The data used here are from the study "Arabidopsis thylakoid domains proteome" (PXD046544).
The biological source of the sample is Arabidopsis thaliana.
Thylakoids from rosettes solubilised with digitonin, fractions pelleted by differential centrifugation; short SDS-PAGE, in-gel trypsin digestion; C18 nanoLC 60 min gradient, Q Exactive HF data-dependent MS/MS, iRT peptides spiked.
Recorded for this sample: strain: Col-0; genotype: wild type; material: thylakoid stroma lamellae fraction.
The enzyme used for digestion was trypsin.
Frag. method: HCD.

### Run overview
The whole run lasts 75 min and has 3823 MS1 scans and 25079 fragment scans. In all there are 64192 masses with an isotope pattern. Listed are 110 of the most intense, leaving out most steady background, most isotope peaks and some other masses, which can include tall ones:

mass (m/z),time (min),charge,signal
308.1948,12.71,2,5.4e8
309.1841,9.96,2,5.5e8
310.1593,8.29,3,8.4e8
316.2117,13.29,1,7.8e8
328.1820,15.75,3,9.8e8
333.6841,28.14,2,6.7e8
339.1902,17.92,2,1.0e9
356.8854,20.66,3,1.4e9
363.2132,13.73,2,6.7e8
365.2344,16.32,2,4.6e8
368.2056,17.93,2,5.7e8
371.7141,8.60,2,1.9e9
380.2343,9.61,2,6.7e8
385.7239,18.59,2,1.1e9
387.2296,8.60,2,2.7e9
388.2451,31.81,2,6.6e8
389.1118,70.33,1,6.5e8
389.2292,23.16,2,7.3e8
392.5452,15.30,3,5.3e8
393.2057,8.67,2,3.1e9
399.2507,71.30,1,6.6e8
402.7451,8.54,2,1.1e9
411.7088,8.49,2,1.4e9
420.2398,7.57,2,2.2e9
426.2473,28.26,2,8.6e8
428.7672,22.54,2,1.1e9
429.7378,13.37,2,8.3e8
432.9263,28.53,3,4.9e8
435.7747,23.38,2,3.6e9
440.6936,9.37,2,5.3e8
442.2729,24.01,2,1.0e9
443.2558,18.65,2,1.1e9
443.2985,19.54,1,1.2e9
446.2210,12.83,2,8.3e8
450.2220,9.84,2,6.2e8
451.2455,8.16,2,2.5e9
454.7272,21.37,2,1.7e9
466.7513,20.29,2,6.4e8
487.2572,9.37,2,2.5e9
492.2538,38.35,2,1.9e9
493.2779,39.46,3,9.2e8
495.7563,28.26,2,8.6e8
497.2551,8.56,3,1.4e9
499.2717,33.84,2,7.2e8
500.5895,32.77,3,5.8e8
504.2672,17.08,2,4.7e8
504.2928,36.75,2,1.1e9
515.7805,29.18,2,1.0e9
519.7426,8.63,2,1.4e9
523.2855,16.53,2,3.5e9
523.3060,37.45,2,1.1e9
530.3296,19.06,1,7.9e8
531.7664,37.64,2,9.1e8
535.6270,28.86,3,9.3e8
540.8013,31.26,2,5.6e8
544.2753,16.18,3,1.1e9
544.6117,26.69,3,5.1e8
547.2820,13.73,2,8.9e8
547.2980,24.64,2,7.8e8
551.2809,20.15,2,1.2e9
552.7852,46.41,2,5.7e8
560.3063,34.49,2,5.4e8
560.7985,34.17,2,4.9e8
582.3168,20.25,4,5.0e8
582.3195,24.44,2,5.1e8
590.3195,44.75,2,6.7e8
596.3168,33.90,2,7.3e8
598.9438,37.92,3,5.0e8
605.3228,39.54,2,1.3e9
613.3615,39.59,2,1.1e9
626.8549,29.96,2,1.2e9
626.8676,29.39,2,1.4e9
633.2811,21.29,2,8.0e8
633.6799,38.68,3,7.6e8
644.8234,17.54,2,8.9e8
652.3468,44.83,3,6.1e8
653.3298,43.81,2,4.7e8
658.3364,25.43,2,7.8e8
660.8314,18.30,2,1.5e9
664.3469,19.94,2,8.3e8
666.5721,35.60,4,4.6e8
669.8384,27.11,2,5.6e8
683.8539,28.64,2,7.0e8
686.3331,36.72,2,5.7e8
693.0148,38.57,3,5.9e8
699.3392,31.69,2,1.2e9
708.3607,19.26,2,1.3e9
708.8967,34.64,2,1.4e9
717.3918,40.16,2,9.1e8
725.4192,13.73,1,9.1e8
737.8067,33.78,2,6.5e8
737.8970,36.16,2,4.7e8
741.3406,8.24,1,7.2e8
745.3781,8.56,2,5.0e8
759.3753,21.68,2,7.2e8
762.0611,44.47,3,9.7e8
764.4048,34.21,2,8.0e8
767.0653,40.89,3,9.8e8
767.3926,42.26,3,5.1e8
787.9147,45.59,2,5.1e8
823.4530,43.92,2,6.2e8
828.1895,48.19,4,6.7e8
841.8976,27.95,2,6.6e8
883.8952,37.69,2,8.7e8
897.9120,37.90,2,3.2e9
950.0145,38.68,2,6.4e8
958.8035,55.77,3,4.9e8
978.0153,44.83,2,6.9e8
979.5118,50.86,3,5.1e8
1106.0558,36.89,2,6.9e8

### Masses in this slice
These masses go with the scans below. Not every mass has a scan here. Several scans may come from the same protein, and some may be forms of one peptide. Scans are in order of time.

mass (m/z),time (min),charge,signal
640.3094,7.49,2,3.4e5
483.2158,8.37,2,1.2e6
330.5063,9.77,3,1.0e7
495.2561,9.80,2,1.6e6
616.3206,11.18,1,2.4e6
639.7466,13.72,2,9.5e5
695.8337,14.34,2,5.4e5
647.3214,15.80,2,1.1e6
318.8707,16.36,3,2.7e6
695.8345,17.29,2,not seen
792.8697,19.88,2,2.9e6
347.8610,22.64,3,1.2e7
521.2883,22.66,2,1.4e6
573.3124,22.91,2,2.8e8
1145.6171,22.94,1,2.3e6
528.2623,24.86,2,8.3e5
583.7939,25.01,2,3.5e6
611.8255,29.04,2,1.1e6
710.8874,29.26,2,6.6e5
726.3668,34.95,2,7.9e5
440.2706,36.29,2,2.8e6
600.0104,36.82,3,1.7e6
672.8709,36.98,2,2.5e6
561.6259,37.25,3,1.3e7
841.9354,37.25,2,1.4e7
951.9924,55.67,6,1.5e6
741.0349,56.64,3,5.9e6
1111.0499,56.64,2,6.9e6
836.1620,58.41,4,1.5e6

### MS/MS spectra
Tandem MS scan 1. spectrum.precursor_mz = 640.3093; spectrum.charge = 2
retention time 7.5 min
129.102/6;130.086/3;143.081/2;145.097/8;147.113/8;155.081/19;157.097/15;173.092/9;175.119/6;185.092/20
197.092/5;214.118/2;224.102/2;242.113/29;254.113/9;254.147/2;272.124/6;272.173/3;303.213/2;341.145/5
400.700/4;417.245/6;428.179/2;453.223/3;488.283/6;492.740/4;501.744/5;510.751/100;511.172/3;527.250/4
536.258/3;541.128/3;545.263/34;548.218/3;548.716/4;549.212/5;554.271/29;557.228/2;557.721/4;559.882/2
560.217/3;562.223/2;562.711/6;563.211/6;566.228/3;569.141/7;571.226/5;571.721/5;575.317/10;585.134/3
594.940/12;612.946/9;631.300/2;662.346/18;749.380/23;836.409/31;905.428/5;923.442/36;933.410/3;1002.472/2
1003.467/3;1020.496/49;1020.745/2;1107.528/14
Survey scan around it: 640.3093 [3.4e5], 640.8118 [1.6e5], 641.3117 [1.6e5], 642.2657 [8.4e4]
Identified fragments: {"147.113": "y_1 +K", "417.245": "y_4 +GNV", "488.283": "y_5 +A", "575.317": "y_6 +S", "662.346": "y_7 +S", "749.380": "y_8 +S", "836.409": "y_9 +S", "923.442": "y_10 +S", "1020.496": "y_11 +P", "510.751": "y_11++", "1107.528": "y_12 +S", "554.271": "y_12++", "173.092": "b_2 +AT", "129.102": "y_1-H2O", "130.086": "y_1-NH3", "905.428": "y_10-H2O", "453.223": "y_10-H2O++", "1003.467": "y_11-NH3", "501.744": "y_11-H2O++", "545.263": "y_12-H2O++", "155.081": "b_2-H2O", "242.113": "b_3-H2O", "145.097": "a_2", "631.300": "precursor-H2O++", "157.097": "int(SP-CO)", "185.092": "int(SP)", "214.118": "int(NV)", "254.113": "int(SPS-H2O)", "272.124": "int(SPS)"}
Proposed peptide: ATSPSSSSSAGNVK
Probability: 99%
Source protein: GPI inositol-deacylase (At5g17670, A0A5S9Y515)

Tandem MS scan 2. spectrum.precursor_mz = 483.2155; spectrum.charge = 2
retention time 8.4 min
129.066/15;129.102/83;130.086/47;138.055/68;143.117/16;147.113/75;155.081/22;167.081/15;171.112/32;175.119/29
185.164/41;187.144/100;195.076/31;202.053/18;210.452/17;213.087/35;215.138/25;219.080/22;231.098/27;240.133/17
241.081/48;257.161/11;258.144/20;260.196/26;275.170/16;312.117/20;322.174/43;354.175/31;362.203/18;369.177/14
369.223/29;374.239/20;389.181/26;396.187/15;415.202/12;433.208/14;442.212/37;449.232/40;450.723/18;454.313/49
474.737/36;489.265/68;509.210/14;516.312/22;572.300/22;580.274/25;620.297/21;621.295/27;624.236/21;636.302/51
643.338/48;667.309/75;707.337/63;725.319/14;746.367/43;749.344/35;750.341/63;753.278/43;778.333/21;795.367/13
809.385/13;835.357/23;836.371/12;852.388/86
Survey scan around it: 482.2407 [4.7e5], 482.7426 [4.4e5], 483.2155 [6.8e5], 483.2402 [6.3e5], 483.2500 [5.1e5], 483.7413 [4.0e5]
Identified fragments: {"147.113": "y_1 +K", "260.196": "y_2 +L", "374.239": "y_3 +N", "489.265": "y_4 +D", "636.302": "y_5 +M(ox)", "707.337": "y_6 +A", "354.175": "y_6++", "836.371": "y_7 +E", "129.102": "y_1-H2O", "130.086": "y_1-NH3", "572.300": "y_5-CH4SO", "643.338": "y_6-CH4SO", "322.174": "y_6-CH4SO++", "241.081": "b_2-H2O", "312.117": "b_3-H2O", "231.098": "a_2"}
Proposed peptide: EEAM(ox)DNLK
Probability: 99%
Source protein: Transmembrane protein (Q8L954)

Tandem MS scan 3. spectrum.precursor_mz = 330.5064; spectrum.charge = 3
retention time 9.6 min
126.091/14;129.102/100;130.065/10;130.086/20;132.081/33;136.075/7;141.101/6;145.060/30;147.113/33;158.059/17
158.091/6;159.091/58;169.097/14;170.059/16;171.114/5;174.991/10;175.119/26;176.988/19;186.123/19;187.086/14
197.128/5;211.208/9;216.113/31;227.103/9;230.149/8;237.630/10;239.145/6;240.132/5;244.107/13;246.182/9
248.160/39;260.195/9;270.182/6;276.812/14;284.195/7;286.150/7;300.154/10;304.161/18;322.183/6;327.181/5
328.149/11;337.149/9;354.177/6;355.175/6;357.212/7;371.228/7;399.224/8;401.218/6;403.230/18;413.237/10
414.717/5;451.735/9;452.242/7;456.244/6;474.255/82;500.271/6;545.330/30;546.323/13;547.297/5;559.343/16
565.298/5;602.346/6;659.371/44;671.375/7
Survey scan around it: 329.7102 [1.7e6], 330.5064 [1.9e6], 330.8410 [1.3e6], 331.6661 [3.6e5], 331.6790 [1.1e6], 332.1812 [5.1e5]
Identified fragments: {"147.113": "y_1 +K", "248.160": "y_2 +T", "474.255": "y_4 +PE", "237.630": "y_4++", "602.346": "y_5 +K", "659.371": "y_6 +G", "451.735": "y_8++ +GW", "145.060": "b_2 +SG", "129.102": "y_1-H2O", "130.086": "y_1-NH3", "230.149": "y_2-H2O", "456.244": "y_4-H2O", "414.717": "y_7-NH3++", "328.149": "int(PET)", "159.091": "imm. W"}
Proposed peptide: SGWGKPETK
Probability: 99%
Source protein: L-ascorbate peroxidase T, chloroplastic (APXT, Q42593) (or a close relative)

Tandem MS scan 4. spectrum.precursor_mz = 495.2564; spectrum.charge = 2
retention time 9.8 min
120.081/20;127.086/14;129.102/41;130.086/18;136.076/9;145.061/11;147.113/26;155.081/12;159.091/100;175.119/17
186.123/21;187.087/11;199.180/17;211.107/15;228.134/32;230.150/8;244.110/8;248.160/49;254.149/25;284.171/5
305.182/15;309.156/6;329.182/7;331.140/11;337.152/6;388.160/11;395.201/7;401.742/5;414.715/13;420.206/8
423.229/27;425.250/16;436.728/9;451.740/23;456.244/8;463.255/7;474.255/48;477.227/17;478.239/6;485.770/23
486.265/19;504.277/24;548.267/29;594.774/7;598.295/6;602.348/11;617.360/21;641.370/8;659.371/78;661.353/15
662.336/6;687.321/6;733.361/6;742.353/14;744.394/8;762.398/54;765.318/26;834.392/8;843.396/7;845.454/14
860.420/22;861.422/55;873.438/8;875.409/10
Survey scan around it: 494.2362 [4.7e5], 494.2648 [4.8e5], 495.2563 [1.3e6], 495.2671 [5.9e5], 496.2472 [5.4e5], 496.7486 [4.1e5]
The same neutral mass as scan 3, in a different charge state and at about the same time. Recurring here: that scan's b_2, y_1, y_2, y_4, y_5, y_6 and y_8++.
Identified fragments: {"147.113": "y_1 +K", "248.160": "y_2 +T", "474.255": "y_4 +PE", "602.348": "y_5 +K", "659.371": "y_6 +G", "845.454": "y_7 +W", "423.229": "y_7++", "451.740": "y_8++ +G", "145.061": "b_2 +SG", "331.140": "b_3 +W", "388.160": "b_4 +G", "742.353": "b_7 +KPE", "843.396": "b_8 +T", "129.102": "y_1-H2O", "130.086": "y_1-NH3", "230.150": "y_2-H2O", "456.244": "y_4-H2O", "414.715": "y_7-NH3++", "186.123": "int(GK)", "244.110": "int(GW)", "159.091": "imm. W"}
Proposed peptide: SGWGKPETK
Probability: 99%
Source protein: L-ascorbate peroxidase T, chloroplastic (APXT, Q42593) (or a close relative)

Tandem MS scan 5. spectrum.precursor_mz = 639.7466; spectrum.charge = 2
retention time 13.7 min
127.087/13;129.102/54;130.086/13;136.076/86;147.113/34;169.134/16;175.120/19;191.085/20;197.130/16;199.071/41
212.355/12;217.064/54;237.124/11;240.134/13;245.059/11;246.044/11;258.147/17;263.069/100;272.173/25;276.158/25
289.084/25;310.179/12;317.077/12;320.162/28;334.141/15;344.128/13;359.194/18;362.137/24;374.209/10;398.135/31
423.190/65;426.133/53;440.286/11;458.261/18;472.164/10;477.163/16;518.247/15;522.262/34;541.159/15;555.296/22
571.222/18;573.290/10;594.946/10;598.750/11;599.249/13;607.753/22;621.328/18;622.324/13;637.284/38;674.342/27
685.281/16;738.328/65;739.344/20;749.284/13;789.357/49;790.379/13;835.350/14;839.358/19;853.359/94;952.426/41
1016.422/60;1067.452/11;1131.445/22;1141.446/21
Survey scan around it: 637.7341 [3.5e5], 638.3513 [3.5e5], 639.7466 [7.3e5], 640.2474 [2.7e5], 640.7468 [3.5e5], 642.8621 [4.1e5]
Identified fragments: {"147.113": "y_1 +K", "276.158": "y_2 +E", "423.190": "y_3 +M(ox)", "522.262": "y_4 +V", "637.284": "y_5 +D", "738.328": "y_6 +T", "853.359": "y_7 +D", "1016.422": "y_8 +Y", "1131.445": "y_9 +D", "263.069": "b_2 +M(ox)D", "426.133": "b_3 +Y", "541.159": "b_4 +D", "129.102": "y_1-H2O", "130.086": "y_1-NH3", "258.147": "y_2-H2O", "359.194": "y_3-CH4SO", "458.261": "y_4-CH4SO", "573.290": "y_5-CH4SO", "789.357": "y_7-CH4SO", "835.350": "y_7-H2O", "952.426": "y_8-CH4SO", "1067.452": "y_9-CH4SO", "199.071": "b_2-CH4SO", "245.059": "b_2-H2O", "362.137": "b_3-CH4SO", "477.163": "b_4-CH4SO", "398.135": "a_3", "136.076": "imm. Y"}
Proposed peptide: M(ox)DYDTDVM(ox)EK
Probability: 99%
Source protein: hypothetical protein (AT9943_LOCUS5496, A0A7G2E7B3)

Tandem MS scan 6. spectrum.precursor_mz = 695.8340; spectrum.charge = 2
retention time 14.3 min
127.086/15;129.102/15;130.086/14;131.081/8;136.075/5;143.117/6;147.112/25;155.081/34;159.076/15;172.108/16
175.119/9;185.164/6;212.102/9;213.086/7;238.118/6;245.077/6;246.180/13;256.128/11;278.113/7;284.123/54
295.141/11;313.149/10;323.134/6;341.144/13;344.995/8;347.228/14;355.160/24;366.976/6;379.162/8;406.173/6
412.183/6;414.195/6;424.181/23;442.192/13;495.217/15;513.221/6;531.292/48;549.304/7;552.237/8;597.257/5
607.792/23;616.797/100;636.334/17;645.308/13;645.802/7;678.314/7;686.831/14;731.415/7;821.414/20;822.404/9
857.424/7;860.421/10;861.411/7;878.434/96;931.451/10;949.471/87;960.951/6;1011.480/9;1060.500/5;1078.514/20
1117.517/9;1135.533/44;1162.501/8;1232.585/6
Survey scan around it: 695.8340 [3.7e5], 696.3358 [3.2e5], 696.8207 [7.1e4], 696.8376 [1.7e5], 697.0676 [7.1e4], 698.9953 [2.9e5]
Identified fragments: {"147.112": "y_1 +K", "246.180": "y_2 +V", "347.228": "y_3 +T", "549.304": "y_4 +W(ox)", "636.334": "y_5 +S", "821.414": "y_7 +GQ", "878.434": "y_8 +G", "949.471": "y_9 +A", "1078.514": "y_10 +E", "1135.533": "y_11 +G", "1232.585": "y_12 +P", "616.797": "y_12++", "645.308": "y_13++ +G", "159.076": "b_2 +TG", "256.128": "b_3 +P", "313.149": "b_4 +G", "442.192": "b_5 +E", "129.102": "y_1-H2O", "130.086": "y_1-NH3", "531.292": "y_4-H2O", "860.421": "y_8-H2O", "861.411": "y_8-NH3", "1060.500": "y_10-H2O", "1117.517": "y_11-H2O", "607.792": "y_12-H2O++", "238.118": "b_3-H2O", "295.141": "b_4-H2O", "424.181": "b_5-H2O", "495.217": "b_6-H2O", "552.237": "b_7-H2O", "131.081": "a_2", "414.195": "a_5", "686.831": "precursor-H2O++", "127.086": "int(GP-CO)", "155.081": "int(GP)", "212.102": "int(GPG)", "284.123": "int(PGE)", "341.144": "int(GPGE)", "355.160": "int(PGEA)", "412.183": "int(PGEAG)"}
Proposed peptide: TGPGEAGGQSW(ox)TVK
Probability: 90%
Source protein: L-ascorbate peroxidase T, chloroplastic (APXT, Q42593)

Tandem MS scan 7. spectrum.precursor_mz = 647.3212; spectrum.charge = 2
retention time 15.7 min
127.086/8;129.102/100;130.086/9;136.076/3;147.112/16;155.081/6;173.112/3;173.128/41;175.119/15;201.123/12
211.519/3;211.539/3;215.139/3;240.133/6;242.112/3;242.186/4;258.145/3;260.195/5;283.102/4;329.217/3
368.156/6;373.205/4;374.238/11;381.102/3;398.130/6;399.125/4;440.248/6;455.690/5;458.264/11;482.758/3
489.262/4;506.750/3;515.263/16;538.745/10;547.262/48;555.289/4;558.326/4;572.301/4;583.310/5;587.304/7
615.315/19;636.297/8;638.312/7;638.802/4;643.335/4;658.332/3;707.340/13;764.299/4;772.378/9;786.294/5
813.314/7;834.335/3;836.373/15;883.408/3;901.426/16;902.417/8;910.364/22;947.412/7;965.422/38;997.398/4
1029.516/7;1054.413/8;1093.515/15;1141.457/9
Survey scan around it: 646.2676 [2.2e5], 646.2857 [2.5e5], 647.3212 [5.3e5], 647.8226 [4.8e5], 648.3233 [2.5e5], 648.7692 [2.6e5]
Compared with scan 2, the neutral mass is about 328.21 Da heavier. The peaks in common include that scan's y_1, y_2, y_3, y_4, y_5, y_6 and y_7.
Identified fragments: {"147.112": "y_1 +K", "260.195": "y_2 +L", "374.238": "y_3 +N", "489.262": "y_4 +D", "636.297": "y_5 +M(ox)", "707.340": "y_6 +A", "836.373": "y_7 +E", "965.422": "y_8 +E", "1093.515": "y_9 +K", "547.262": "y_9++", "201.123": "b_2 +SL", "329.217": "b_3 +K", "458.264": "b_4 +E", "587.304": "b_5 +E", "658.332": "b_6 +A", "129.102": "y_1-H2O", "130.086": "y_1-NH3", "242.186": "y_2-H2O", "572.301": "y_5-CH4SO", "643.335": "y_6-CH4SO", "772.378": "y_7-CH4SO", "901.426": "y_8-CH4SO", "947.412": "y_8-H2O", "1029.516": "y_9-CH4SO", "515.263": "y_9-CH4SO++", "538.745": "y_9-NH3++", "440.248": "b_4-H2O", "173.128": "a_2", "615.315": "precursor-CH4SO++", "638.312": "precursor-H2O++", "638.802": "precursor-NH3++", "240.133": "int(KE-H2O)", "258.145": "int(KE)"}
Proposed peptide: SLKEEAM(ox)DNLK
Probability: 99%
Source protein: Transmembrane protein (Q8L954)

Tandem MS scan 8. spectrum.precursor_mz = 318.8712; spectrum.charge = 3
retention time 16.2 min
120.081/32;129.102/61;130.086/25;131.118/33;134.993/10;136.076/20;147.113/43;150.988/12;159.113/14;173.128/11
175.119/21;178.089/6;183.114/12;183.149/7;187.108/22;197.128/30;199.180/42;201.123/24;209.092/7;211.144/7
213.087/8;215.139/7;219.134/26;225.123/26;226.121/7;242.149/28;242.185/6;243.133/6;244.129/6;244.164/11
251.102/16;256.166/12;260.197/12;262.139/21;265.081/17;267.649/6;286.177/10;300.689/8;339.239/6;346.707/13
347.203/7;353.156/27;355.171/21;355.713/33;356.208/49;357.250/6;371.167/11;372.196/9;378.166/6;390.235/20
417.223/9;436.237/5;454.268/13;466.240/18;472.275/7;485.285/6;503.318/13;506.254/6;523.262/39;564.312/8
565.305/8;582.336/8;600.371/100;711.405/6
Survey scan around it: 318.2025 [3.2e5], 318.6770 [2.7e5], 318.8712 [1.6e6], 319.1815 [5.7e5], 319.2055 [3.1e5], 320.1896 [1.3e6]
Identified fragments: {"147.113": "y_1 +K", "262.139": "y_2 +D", "390.235": "y_3 +K", "503.318": "y_4 +L", "600.371": "y_5 +P", "300.689": "y_5++", "129.102": "y_1-H2O", "130.086": "y_1-NH3", "244.129": "y_2-H2O", "187.108": "y_3-NH3++", "711.405": "y_6-NH3", "355.713": "y_6-H2O++", "356.208": "y_6-NH3++", "199.180": "a_2", "339.239": "int(PLK)", "454.268": "int(PLKD)"}
Proposed peptide: LIQPLKDK
Probability: 99%
Source protein: L-ascorbate peroxidase T, chloroplastic (APXT, Q42593)

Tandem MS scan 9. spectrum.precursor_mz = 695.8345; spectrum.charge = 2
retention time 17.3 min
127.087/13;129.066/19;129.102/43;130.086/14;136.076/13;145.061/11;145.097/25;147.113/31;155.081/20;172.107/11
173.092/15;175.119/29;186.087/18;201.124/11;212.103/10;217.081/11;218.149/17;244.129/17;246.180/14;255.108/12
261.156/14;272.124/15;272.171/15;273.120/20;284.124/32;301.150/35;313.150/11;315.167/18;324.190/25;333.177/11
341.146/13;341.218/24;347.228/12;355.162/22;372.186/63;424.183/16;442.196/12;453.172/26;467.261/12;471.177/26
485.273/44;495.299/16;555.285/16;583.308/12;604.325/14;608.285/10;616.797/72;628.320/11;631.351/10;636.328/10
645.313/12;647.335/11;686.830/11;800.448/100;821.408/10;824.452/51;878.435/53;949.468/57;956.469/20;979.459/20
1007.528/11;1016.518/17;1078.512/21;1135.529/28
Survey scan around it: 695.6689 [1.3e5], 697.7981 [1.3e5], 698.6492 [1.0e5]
Same precursor as scan 6, but 3 min later. Recurring here: that scan's y_5, y_7, y_8, y_9, y_10, y_11, y_12++ and y_13++.
Identified fragments: {"147.113": "y_1 +K", "246.180": "y_2 +V", "347.228": "y_3 +T", "636.328": "y_5 +SW(ox)", "821.408": "y_7 +GQ", "878.435": "y_8 +G", "949.468": "y_9 +A", "1078.512": "y_10 +E", "1135.529": "y_11 +G", "616.797": "y_12++ +P", "645.313": "y_13++ +G", "313.150": "b_4", "442.196": "b_5 +E", "129.102": "y_1-H2O", "130.086": "y_1-NH3", "608.285": "y_12-NH3++", "424.183": "b_5-H2O", "686.830": "precursor-H2O++", "186.087": "int(AGG)", "212.103": "int(GPG)", "255.108": "int(GQS-H2O)", "273.120": "int(GQS)", "284.124": "int(PGE)", "341.146": "int(GPGE)", "355.162": "int(PGEA)"}
Proposed peptide: TGPGEAGGQSW(ox)TVK
Probability: 75%
Other possibilities: something unlisted, 25%
Source protein: L-ascorbate peroxidase T, chloroplastic (APXT, Q42593), if the peptide is right

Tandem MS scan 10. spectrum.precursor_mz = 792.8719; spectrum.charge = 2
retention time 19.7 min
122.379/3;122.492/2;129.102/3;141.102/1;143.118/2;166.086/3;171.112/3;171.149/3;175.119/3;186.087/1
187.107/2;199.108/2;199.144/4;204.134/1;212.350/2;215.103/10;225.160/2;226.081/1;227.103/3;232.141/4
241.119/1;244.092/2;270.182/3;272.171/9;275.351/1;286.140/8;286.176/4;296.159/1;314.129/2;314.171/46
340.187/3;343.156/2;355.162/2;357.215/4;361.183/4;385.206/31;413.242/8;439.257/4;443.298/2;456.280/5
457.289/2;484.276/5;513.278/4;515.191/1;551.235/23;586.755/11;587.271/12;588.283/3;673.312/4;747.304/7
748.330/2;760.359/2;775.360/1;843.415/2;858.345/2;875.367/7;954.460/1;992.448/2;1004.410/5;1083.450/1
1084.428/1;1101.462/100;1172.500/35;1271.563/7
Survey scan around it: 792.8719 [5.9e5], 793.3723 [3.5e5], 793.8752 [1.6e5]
Identified fragments: {"175.119": "y_1 +R", "232.141": "y_2 +G", "361.183": "y_3 +E", "747.304": "y_6 +C(cam)PE", "875.367": "y_7 +Q", "1004.410": "y_8 +E", "1101.462": "y_9 +P", "551.235": "y_9++", "1172.500": "y_10 +A", "586.755": "y_10++", "1271.563": "y_11 +V", "215.103": "b_2 +VD", "314.171": "b_3 +V", "413.242": "b_4 +V", "484.276": "b_5 +A", "858.345": "y_7-NH3", "1083.450": "y_9-H2O", "1084.428": "y_9-NH3", "296.159": "b_3-H2O", "187.107": "a_2", "286.176": "a_3", "456.280": "a_5", "143.118": "int(VA-CO)", "171.112": "int(VA)", "171.149": "int(VV-CO)", "199.108": "int(PE-CO)", "199.144": "int(VV)", "227.103": "int(PE)", "270.182": "int(VVA)", "355.162": "int(PEQ)", "385.206": "int(DVVA)", "515.191": "int(PEQC(cam))"}
Proposed peptide: VDVVAPEQC(cam)PEEGR
Probability: 99%
Source protein: L-ascorbate peroxidase T, chloroplastic (APXT, Q42593)

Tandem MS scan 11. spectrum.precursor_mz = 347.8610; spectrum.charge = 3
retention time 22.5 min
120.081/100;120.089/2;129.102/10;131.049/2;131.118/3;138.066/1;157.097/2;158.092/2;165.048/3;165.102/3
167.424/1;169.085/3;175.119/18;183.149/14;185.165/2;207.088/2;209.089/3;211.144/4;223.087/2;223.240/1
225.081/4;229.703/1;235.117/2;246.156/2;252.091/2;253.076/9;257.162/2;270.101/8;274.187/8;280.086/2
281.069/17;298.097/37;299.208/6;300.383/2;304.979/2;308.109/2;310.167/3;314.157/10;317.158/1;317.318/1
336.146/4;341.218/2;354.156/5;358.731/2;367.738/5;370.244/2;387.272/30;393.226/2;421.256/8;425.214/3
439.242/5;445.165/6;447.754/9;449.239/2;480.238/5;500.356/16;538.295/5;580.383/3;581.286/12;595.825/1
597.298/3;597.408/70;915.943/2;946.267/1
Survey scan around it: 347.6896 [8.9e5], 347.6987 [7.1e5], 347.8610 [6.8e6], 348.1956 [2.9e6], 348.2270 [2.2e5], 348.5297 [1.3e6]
Identified fragments: {"175.119": "y_1 +R", "274.187": "y_2 +V", "387.272": "y_3 +L", "500.356": "y_4 +I", "597.408": "y_5 +P", "299.208": "y_5++", "367.738": "y_6++ +H", "447.754": "y_7++ +C(cam)", "308.109": "b_2 +FC(cam)", "445.165": "b_3 +H", "223.087": "b_3++", "158.092": "y_1-NH3", "257.162": "y_2-NH3", "370.244": "y_3-NH3", "580.383": "y_5-NH3", "439.242": "y_7-NH3++", "183.149": "int(PI-CO)", "211.144": "int(PI)", "235.117": "int(HP)", "270.101": "int(C(cam)H-CO)", "298.097": "int(C(cam)H)", "120.081": "imm. F"}
Proposed peptide: FC(cam)HPILVR
Probability: 99%
Source protein: L-ascorbate peroxidase T, chloroplastic (APXT, Q42593) (or a close relative)

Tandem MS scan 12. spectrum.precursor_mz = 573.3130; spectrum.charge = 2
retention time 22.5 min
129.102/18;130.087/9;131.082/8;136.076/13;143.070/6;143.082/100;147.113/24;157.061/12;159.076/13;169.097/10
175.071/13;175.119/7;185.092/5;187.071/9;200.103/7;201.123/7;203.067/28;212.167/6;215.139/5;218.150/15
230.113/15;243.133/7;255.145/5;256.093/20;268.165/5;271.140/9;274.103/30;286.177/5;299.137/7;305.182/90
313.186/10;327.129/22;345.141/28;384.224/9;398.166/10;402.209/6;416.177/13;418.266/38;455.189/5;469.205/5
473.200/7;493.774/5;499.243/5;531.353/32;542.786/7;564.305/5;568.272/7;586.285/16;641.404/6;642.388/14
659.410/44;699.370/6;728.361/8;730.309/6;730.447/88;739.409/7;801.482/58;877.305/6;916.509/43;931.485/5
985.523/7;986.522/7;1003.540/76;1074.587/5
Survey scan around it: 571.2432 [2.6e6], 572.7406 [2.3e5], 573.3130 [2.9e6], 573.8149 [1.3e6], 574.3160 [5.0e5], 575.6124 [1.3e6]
Identified fragments: {"147.113": "y_1 +K", "218.150": "y_2 +A", "305.182": "y_3 +S", "418.266": "y_4 +I", "531.353": "y_5 +L", "659.410": "y_6 +Q", "730.447": "y_7 +A", "801.482": "y_8 +A", "916.509": "y_9 +D", "1003.540": "y_10 +S", "1074.587": "y_11 +A", "143.082": "b_2 +AA", "230.113": "b_3 +S", "345.141": "b_4 +D", "416.177": "b_5 +A", "728.361": "b_8 +AQL", "129.102": "y_1-H2O", "130.087": "y_1-NH3", "201.123": "y_2-NH3", "641.404": "y_6-H2O", "642.388": "y_6-NH3", "985.523": "y_10-H2O", "986.522": "y_10-NH3", "327.129": "b_4-H2O", "398.166": "b_5-H2O", "469.205": "b_6-H2O", "564.305": "precursor-H2O++", "131.082": "int(AS-CO)", "159.076": "int(AS)", "175.071": "int(SD-CO)", "187.071": "int(DA)", "200.103": "int(AQ)", "203.067": "int(SD)", "256.093": "int(ASD-H2O)", "271.140": "int(AAQ)", "274.103": "int(ASD)", "313.186": "int(AQL)", "384.224": "int(AAQL)"}
Proposed peptide: AASDAAQLISAK
Probability: 99%
Source protein: L-ascorbate peroxidase T, chloroplastic (APXT, Q42593)

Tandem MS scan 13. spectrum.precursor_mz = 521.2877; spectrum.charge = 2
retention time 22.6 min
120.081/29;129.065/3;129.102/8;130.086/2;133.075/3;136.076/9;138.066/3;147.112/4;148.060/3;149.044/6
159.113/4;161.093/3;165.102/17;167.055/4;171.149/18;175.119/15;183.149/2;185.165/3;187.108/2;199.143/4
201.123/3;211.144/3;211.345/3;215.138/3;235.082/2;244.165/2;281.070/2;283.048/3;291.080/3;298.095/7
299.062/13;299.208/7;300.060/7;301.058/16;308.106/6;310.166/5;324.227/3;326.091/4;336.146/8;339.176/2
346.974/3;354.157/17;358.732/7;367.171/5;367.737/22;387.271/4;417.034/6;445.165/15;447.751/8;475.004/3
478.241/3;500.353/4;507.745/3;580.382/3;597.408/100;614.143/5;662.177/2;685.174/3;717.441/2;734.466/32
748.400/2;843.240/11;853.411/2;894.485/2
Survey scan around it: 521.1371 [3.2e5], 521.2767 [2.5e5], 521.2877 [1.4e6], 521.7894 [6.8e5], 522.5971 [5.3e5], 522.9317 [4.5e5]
Same neutral mass as scan 11, in a different charge state and at about the same time. Recurring here: that scan's b_3, y_1, y_3, y_4, y_5, y_5++, y_6++ and y_7++.
Identified fragments: {"175.119": "y_1 +R", "387.271": "y_3 +LV", "500.353": "y_4 +I", "597.408": "y_5 +P", "299.208": "y_5++", "734.466": "y_6 +H", "367.737": "y_6++", "447.751": "y_7++ +C(cam)", "308.106": "b_2 +FC(cam)", "445.165": "b_3 +H", "580.382": "y_5-NH3", "717.441": "y_6-NH3", "183.149": "int(PI-CO)", "211.144": "int(PI)", "298.095": "int(C(cam)H)", "324.227": "int(PIL)", "120.081": "imm. F"}
Proposed peptide: FC(cam)HPILVR
Probability: 99%
Source protein: L-ascorbate peroxidase T, chloroplastic (APXT, Q42593) (or a close relative)

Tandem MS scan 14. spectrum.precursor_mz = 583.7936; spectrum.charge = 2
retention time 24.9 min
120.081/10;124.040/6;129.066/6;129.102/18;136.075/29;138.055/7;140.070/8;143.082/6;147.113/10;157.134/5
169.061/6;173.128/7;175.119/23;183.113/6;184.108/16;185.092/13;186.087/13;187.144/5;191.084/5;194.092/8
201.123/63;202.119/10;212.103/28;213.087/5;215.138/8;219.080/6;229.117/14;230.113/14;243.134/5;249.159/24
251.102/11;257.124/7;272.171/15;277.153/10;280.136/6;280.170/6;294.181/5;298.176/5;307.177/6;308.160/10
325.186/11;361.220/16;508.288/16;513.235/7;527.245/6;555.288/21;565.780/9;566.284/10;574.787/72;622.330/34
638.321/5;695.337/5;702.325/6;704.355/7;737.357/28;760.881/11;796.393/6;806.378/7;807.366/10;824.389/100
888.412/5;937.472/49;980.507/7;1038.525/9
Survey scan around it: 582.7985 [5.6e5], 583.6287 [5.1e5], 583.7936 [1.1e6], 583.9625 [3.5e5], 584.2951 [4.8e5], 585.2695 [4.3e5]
Identified fragments: {"175.119": "y_1 +R", "361.220": "y_3 +SV", "508.288": "y_4 +F", "622.330": "y_5 +N", "737.357": "y_6 +D", "824.389": "y_7 +S", "937.472": "y_8 +I", "1038.525": "y_9 +T", "230.113": "b_2 +QT", "807.366": "y_7-NH3", "212.103": "b_2-H2O", "213.087": "b_2-NH3", "325.186": "b_3-H2O", "527.245": "b_5-H2O", "202.119": "a_2", "574.787": "precursor-H2O++", "173.128": "int(IS-CO)", "183.113": "int(IS-H2O)", "187.144": "int(TI-CO)", "201.123": "int(IS)", "215.138": "int(TI)", "120.081": "imm. F"}
Proposed peptide: QTISDNFSVR
Probability: 99%
Source protein: Transmembrane protein (Q8L954)

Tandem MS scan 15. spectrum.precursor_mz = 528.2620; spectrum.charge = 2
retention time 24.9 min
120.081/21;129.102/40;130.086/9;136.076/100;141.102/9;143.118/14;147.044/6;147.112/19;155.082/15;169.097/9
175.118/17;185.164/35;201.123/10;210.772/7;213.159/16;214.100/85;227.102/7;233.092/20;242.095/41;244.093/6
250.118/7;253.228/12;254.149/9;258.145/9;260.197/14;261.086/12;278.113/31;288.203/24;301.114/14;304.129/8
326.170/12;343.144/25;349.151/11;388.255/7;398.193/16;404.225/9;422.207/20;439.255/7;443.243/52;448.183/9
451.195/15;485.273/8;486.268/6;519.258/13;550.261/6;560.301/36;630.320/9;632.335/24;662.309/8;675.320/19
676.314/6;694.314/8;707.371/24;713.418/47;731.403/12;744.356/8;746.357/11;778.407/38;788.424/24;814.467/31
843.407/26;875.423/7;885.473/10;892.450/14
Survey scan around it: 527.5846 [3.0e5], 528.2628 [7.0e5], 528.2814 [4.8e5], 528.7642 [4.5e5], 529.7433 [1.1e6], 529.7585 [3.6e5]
Identified fragments: {"147.112": "y_1 +K", "260.197": "y_2 +I", "560.301": "y_5 +GQD", "707.371": "y_6 +F", "778.407": "y_7 +A", "892.450": "y_8 +N", "278.113": "b_2 +YN", "349.151": "b_3 +A", "129.102": "y_1-H2O", "130.086": "y_1-NH3", "485.273": "y_4-H2O", "875.423": "y_8-NH3", "261.086": "b_2-NH3", "250.118": "a_2", "519.258": "precursor-H2O++", "301.114": "int(GQD)", "448.183": "int(FGQD)", "120.081": "imm. F", "136.076": "imm. Y"}
Proposed peptide: YNAFGQDIK
Probability: 99%
Source protein: Polyketide cyclase/dehydrase and lipid transport superfamily protein (At1g02475, Q94K52)

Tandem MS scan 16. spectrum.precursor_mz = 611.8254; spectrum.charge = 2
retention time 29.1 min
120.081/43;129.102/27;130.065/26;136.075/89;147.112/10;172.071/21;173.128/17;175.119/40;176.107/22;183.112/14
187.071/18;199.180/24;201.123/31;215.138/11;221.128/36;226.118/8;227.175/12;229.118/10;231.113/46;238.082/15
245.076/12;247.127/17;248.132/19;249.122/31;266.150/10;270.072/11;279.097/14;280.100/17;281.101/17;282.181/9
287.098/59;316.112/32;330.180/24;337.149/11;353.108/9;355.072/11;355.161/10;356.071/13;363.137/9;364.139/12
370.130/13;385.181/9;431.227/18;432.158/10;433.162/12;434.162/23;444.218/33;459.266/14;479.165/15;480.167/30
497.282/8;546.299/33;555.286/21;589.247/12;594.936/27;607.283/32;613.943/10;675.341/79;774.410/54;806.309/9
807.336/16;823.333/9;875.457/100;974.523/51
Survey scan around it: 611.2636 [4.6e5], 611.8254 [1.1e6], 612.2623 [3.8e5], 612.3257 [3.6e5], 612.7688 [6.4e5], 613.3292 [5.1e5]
Identified fragments: {"175.119": "y_1 +R", "459.266": "y_4 +GLN", "546.299": "y_5 +S", "675.341": "y_6 +E", "774.410": "y_7 +V", "875.457": "y_8 +T", "974.523": "y_9 +V", "249.122": "b_2 +FT", "231.113": "b_2-H2O", "330.180": "b_3-H2O", "431.227": "b_4-H2O", "221.128": "a_2", "120.081": "imm. F"}
Proposed peptide: FTVTVESGLNR
Probability: 99%
Source protein: Transmembrane protein (Q8L954)

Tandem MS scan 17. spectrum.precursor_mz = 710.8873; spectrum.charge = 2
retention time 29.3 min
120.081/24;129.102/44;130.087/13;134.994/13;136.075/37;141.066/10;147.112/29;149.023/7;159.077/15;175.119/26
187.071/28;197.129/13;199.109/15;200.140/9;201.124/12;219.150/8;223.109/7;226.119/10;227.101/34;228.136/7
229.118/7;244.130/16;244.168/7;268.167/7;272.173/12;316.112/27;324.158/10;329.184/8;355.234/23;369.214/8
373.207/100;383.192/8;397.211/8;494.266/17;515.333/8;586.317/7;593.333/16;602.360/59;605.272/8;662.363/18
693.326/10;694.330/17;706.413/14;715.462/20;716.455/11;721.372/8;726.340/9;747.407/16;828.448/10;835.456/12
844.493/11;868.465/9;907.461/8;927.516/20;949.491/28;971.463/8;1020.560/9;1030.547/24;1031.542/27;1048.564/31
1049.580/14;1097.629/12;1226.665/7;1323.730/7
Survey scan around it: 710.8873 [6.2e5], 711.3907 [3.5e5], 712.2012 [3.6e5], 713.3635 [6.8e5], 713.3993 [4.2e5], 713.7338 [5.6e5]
Identified fragments: {"147.112": "y_1 +K", "373.207": "y_3 +PE", "586.317": "y_5 +NV", "828.448": "y_7 +IE", "927.516": "y_8 +V", "1097.629": "y_10 +GI", "1226.665": "y_11 +E", "1323.730": "y_12 +P", "662.363": "y_12++", "324.158": "b_3 +PPE", "494.266": "b_5 +GI", "593.333": "b_6 +V", "706.413": "b_7 +I", "835.456": "b_8 +E", "949.491": "b_9 +N", "1048.564": "b_10 +V", "129.102": "y_1-H2O", "130.087": "y_1-NH3", "1030.547": "b_10-H2O", "1031.542": "b_10-NH3", "397.211": "int(PEGI)"}
Proposed peptide: PPEGIVIENVPEK
Probability: 99%
Source protein: L-ascorbate peroxidase T, chloroplastic (APXT, Q42593)

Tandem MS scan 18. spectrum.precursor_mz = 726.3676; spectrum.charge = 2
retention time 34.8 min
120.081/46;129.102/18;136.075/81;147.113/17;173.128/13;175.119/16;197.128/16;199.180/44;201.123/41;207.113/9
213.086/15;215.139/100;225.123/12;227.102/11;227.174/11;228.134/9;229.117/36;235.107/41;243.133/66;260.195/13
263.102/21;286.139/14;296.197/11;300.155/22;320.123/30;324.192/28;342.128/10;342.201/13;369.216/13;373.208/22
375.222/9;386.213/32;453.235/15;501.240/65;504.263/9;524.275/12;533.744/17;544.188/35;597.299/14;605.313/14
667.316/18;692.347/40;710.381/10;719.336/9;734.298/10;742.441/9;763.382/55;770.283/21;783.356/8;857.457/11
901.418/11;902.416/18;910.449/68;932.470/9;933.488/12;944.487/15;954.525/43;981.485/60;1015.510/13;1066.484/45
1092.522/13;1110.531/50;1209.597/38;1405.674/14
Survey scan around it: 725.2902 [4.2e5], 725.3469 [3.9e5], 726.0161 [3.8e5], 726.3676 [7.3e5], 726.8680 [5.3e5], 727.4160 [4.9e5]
Identified fragments: {"147.113": "y_1 +K", "260.195": "y_2 +L", "375.222": "y_3 +D", "504.263": "y_4 +E", "605.313": "y_5 +T", "692.347": "y_6 +S", "763.382": "y_7 +A", "910.449": "y_8 +F", "981.485": "y_9 +A", "1110.531": "y_10 +E", "1209.597": "y_11 +V", "243.133": "b_2 +EI", "342.201": "b_3 +V", "129.102": "y_1-H2O", "1092.522": "y_10-H2O", "225.123": "b_2-H2O", "324.192": "b_3-H2O", "453.235": "b_4-H2O", "524.275": "b_5-H2O", "215.139": "a_2", "201.123": "int(VE-CO)", "229.117": "int(VE)", "300.155": "int(VEA)", "120.081": "imm. F"}
Proposed peptide: EIVEAFASTEDLK
Probability: 99%
Source protein: Protein FATTY ACID EXPORT 3, chloroplastic (FAX3, Q9ZVH7)

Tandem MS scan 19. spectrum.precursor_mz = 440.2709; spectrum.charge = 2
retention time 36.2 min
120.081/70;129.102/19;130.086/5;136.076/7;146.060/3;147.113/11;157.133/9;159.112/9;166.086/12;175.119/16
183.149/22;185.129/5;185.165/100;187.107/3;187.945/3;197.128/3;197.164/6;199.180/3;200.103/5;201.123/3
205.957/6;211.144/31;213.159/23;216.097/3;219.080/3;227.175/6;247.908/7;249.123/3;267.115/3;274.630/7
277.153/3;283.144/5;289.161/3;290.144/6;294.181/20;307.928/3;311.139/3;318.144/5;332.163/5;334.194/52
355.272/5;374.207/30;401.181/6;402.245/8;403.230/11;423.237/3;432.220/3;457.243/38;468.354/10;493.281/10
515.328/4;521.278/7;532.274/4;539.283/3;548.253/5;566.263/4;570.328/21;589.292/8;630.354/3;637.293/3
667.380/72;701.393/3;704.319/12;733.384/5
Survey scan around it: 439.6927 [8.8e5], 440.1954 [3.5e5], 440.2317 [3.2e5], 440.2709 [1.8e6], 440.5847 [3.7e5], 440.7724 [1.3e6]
Identified fragments: {"147.113": "y_1 +K", "294.181": "y_2 +F", "457.243": "y_3 +Y", "570.328": "y_4 +L", "667.380": "y_5 +P", "334.194": "y_5++", "213.159": "b_2 +LV", "129.102": "y_1-H2O", "130.086": "y_1-NH3", "277.153": "y_2-NH3", "185.165": "a_2", "183.149": "int(PL-CO)", "197.128": "int(VP)", "211.144": "int(PL)", "283.144": "int(YF-CO)", "311.139": "int(YF)", "374.207": "int(PLY)", "521.278": "int(PLYF)", "120.081": "imm. F", "136.076": "imm. Y"}
Proposed peptide: LVPLYFK
Probability: 98%
Source protein: Chloroplastic lipocalin (CHL, Q9STS7)

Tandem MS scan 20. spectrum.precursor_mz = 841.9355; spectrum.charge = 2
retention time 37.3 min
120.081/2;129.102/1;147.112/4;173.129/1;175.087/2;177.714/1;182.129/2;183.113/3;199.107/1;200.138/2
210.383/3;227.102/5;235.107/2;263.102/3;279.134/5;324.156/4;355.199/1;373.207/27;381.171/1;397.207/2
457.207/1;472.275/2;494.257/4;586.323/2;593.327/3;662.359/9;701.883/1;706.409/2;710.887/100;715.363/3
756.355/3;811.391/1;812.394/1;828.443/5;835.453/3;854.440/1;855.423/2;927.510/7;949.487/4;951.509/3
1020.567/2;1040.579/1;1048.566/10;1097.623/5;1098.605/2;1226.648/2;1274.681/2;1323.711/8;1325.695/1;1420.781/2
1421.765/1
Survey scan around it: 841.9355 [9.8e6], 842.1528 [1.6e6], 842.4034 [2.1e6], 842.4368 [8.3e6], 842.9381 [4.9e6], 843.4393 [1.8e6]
Compared with scan 17, this peptide measures about 262.10 Da heavier. Recurring here: that scan's y_3, y_5, y_7, y_8, y_10, y_11, y_12 and y_12++. Shifted by that mass: that scan's b_5 to 756.355 (b_7 here), b_6 to 855.423 (b_8 here).
Identified fragments: {"147.112": "y_1 +K", "373.207": "y_3 +PE", "472.275": "y_4 +V", "586.323": "y_5 +N", "715.363": "y_6 +E", "828.443": "y_7 +I", "927.510": "y_8 +V", "1097.623": "y_10 +GI", "1226.648": "y_11 +E", "1323.711": "y_12 +P", "662.359": "y_12++", "710.887": "y_13++ +P", "263.102": "b_2 +FD", "457.207": "b_4 +PP", "756.355": "b_7 +EGI", "855.423": "b_8 +V", "129.102": "y_1-H2O", "355.199": "y_3-H2O", "701.883": "y_13-H2O++", "235.107": "a_2", "199.107": "int(PE-CO)", "227.102": "int(PE)", "324.156": "int(PPE)", "397.207": "int(PEGI)", "494.257": "int(PPEGI)", "593.327": "int(PPEGIV)", "120.081": "imm. F"}
Proposed peptide: FDPPEGIVIENVPEK
Probability: 99%
Source protein: L-ascorbate peroxidase T, chloroplastic (APXT, Q42593)

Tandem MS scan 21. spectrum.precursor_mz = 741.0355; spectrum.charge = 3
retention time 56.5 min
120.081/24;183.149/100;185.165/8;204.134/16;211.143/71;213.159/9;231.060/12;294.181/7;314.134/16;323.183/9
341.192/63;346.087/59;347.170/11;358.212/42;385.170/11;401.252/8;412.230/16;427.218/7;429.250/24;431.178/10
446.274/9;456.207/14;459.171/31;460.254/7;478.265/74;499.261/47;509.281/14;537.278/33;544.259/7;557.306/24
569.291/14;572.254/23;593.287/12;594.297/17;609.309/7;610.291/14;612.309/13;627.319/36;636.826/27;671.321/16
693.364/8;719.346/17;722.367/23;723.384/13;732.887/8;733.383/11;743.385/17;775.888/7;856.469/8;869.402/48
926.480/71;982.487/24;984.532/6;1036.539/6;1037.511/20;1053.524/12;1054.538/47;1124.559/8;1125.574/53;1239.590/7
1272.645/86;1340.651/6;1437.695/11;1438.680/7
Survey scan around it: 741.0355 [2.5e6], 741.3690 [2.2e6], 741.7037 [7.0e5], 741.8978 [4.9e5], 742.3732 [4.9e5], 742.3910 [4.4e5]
Identified fragments: {"294.181": "y_2 +FK", "478.265": "y_4 +PS", "593.287": "y_5 +D", "869.402": "y_7 +FE", "982.487": "y_8 +L", "1053.524": "y_9 +A", "1124.559": "y_10 +A", "1437.695": "y_13 +PTD", "719.346": "y_13++", "775.888": "y_14++ +L", "231.060": "b_2 +DD", "346.087": "b_3 +D", "459.171": "b_4 +L", "572.254": "b_5 +L", "671.321": "b_6 +V", "460.254": "y_4-H2O", "431.178": "a_4", "544.259": "a_5", "314.134": "int(PTD)", "385.170": "int(PTDA)", "427.218": "int(LPTD)", "456.207": "int(PTDAA)", "569.291": "int(PTDAAL)", "120.081": "imm. F"}
Proposed peptide: DDDLLVLPTDAALFEDPSFK
Probability: 99%
Source protein: L-ascorbate peroxidase T, chloroplastic (APXT, Q42593)

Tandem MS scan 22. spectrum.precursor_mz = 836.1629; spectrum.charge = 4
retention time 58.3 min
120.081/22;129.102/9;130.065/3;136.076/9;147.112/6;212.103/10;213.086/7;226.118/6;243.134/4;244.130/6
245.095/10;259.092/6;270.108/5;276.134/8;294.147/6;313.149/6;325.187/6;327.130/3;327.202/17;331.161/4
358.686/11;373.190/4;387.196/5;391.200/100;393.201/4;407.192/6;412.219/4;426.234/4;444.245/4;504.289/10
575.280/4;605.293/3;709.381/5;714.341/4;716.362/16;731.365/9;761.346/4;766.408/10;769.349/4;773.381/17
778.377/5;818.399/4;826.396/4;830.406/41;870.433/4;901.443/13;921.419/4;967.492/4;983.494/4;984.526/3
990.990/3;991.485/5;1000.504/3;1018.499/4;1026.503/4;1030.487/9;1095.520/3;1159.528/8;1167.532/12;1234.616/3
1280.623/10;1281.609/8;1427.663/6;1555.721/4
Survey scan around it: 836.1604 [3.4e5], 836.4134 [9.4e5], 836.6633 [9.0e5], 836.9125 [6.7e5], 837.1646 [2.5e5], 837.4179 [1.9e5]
Identified fragments: {"147.112": "y_1 +K", "294.147": "y_2 +M(ox)", "391.200": "y_3 +P", "504.289": "y_4 +I", "716.362": "y_6 +PD", "358.686": "y_6++", "773.381": "y_7 +G", "387.196": "y_7++", "830.406": "y_8 +G", "901.443": "y_9 +A", "1030.487": "y_10 +E", "1159.528": "y_11 +E", "244.130": "b_2 +DK", "407.192": "b_3 +Y", "731.365": "b_6 +PNI", "818.399": "b_7 +S", "1167.532": "b_10 +YAD", "1280.623": "b_11 +L", "1427.663": "b_12 +F", "714.341": "b_12++", "1555.721": "b_13 +Q", "778.377": "b_13++", "870.433": "b_15++ +LA", "129.102": "y_1-H2O", "327.202": "y_3-CH4SO", "373.190": "y_3-H2O", "709.381": "y_7-CH4SO", "766.408": "y_8-CH4SO", "226.118": "b_2-H2O", "826.396": "b_14-NH3++", "990.990": "b_18-H2O++", "991.485": "b_18-NH3++", "1026.503": "b_19-H2O++", "212.103": "int(PN)", "213.086": "int(PD)", "243.134": "int(IE)", "245.095": "int(PM(ox))", "259.092": "int(EE)", "270.108": "int(GPD)", "276.134": "int(FQ)", "325.187": "int(PNI)", "327.130": "int(GGPD)", "331.161": "int(ASAT)", "412.219": "int(PNIS)", "575.280": "int(PNISY)", "120.081": "imm. F", "136.076": "imm. Y"}
Proposed peptide: DKYPNISYADLFQLASATAIEEAGGPDIPM(ox)K
Probability: 99%
Source protein: L-ascorbate peroxidase T, chloroplastic (APXT, Q42593)

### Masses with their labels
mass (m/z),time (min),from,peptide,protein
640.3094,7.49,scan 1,ATSPSSSSSAGNVK,GPI inositol-deacylase (A0A5S9Y515)
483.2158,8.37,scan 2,EEAM(ox)DNLK,Transmembrane protein (Q8L954)
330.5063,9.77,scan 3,SGWGKPETK,APXT (or a close relative)
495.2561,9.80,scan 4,SGWGKPETK,APXT (or a close relative)
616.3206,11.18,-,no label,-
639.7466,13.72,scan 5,M(ox)DYDTDVM(ox)EK,hypothetical protein (A0A7G2E7B3)
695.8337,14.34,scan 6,TGPGEAGGQSW(ox)TVK,APXT
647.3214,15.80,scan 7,SLKEEAM(ox)DNLK,Transmembrane protein (Q8L954)
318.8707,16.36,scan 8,LIQPLKDK,APXT
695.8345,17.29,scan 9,TGPGEAGGQSW(ox)TVK (uncertain),"APXT, if the peptide is right"
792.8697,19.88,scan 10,VDVVAPEQC(cam)PEEGR,APXT
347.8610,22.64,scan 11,FC(cam)HPILVR,APXT (or a close relative)
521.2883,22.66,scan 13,FC(cam)HPILVR,APXT (or a close relative)
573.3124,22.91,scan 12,AASDAAQLISAK,APXT
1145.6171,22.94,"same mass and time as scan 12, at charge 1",AASDAAQLISAK,APXT
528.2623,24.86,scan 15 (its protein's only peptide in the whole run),YNAFGQDIK,Polyketide cyclase/dehydrase and lipid transport superfamily protein (Q94K52) (rests on one peptide)
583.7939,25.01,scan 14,QTISDNFSVR,Transmembrane protein (Q8L954)
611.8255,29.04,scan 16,FTVTVESGLNR,Transmembrane protein (Q8L954)
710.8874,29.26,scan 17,PPEGIVIENVPEK,APXT
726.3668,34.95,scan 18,EIVEAFASTEDLK,FAX3
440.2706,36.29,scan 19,LVPLYFK,CHL
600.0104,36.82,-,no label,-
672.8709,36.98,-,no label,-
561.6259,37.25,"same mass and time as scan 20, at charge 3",FDPPEGIVIENVPEK,APXT
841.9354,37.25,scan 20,FDPPEGIVIENVPEK,APXT
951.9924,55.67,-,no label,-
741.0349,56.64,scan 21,DDDLLVLPTDAALFEDPSFK,APXT
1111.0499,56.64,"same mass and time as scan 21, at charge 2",DDDLLVLPTDAALFEDPSFK,APXT
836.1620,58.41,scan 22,DKYPNISYADLFQLASATAIEEAGGPDIPM(ox)K,APXT

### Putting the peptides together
- Scans 2, 7, 14 and 16: 4 peptides of Transmembrane protein (Q8L954). These scans cover residues 126-136 and 172-192 of its 266 residues.
- Scans 3, 4, 6, 8, 10, 11, 12, 13, 17, 20, 21 and 22: 10 peptides of L-ascorbate peroxidase T, chloroplastic (APXT, Q42593). These scans cover residues 79-90, 101-108, 154-190, 194-207, 251-259, 263-276, 293-312 and 343-357 of its 426 residues. 2 of the peptides could also come from a close relative. Scan 9 may belong here too.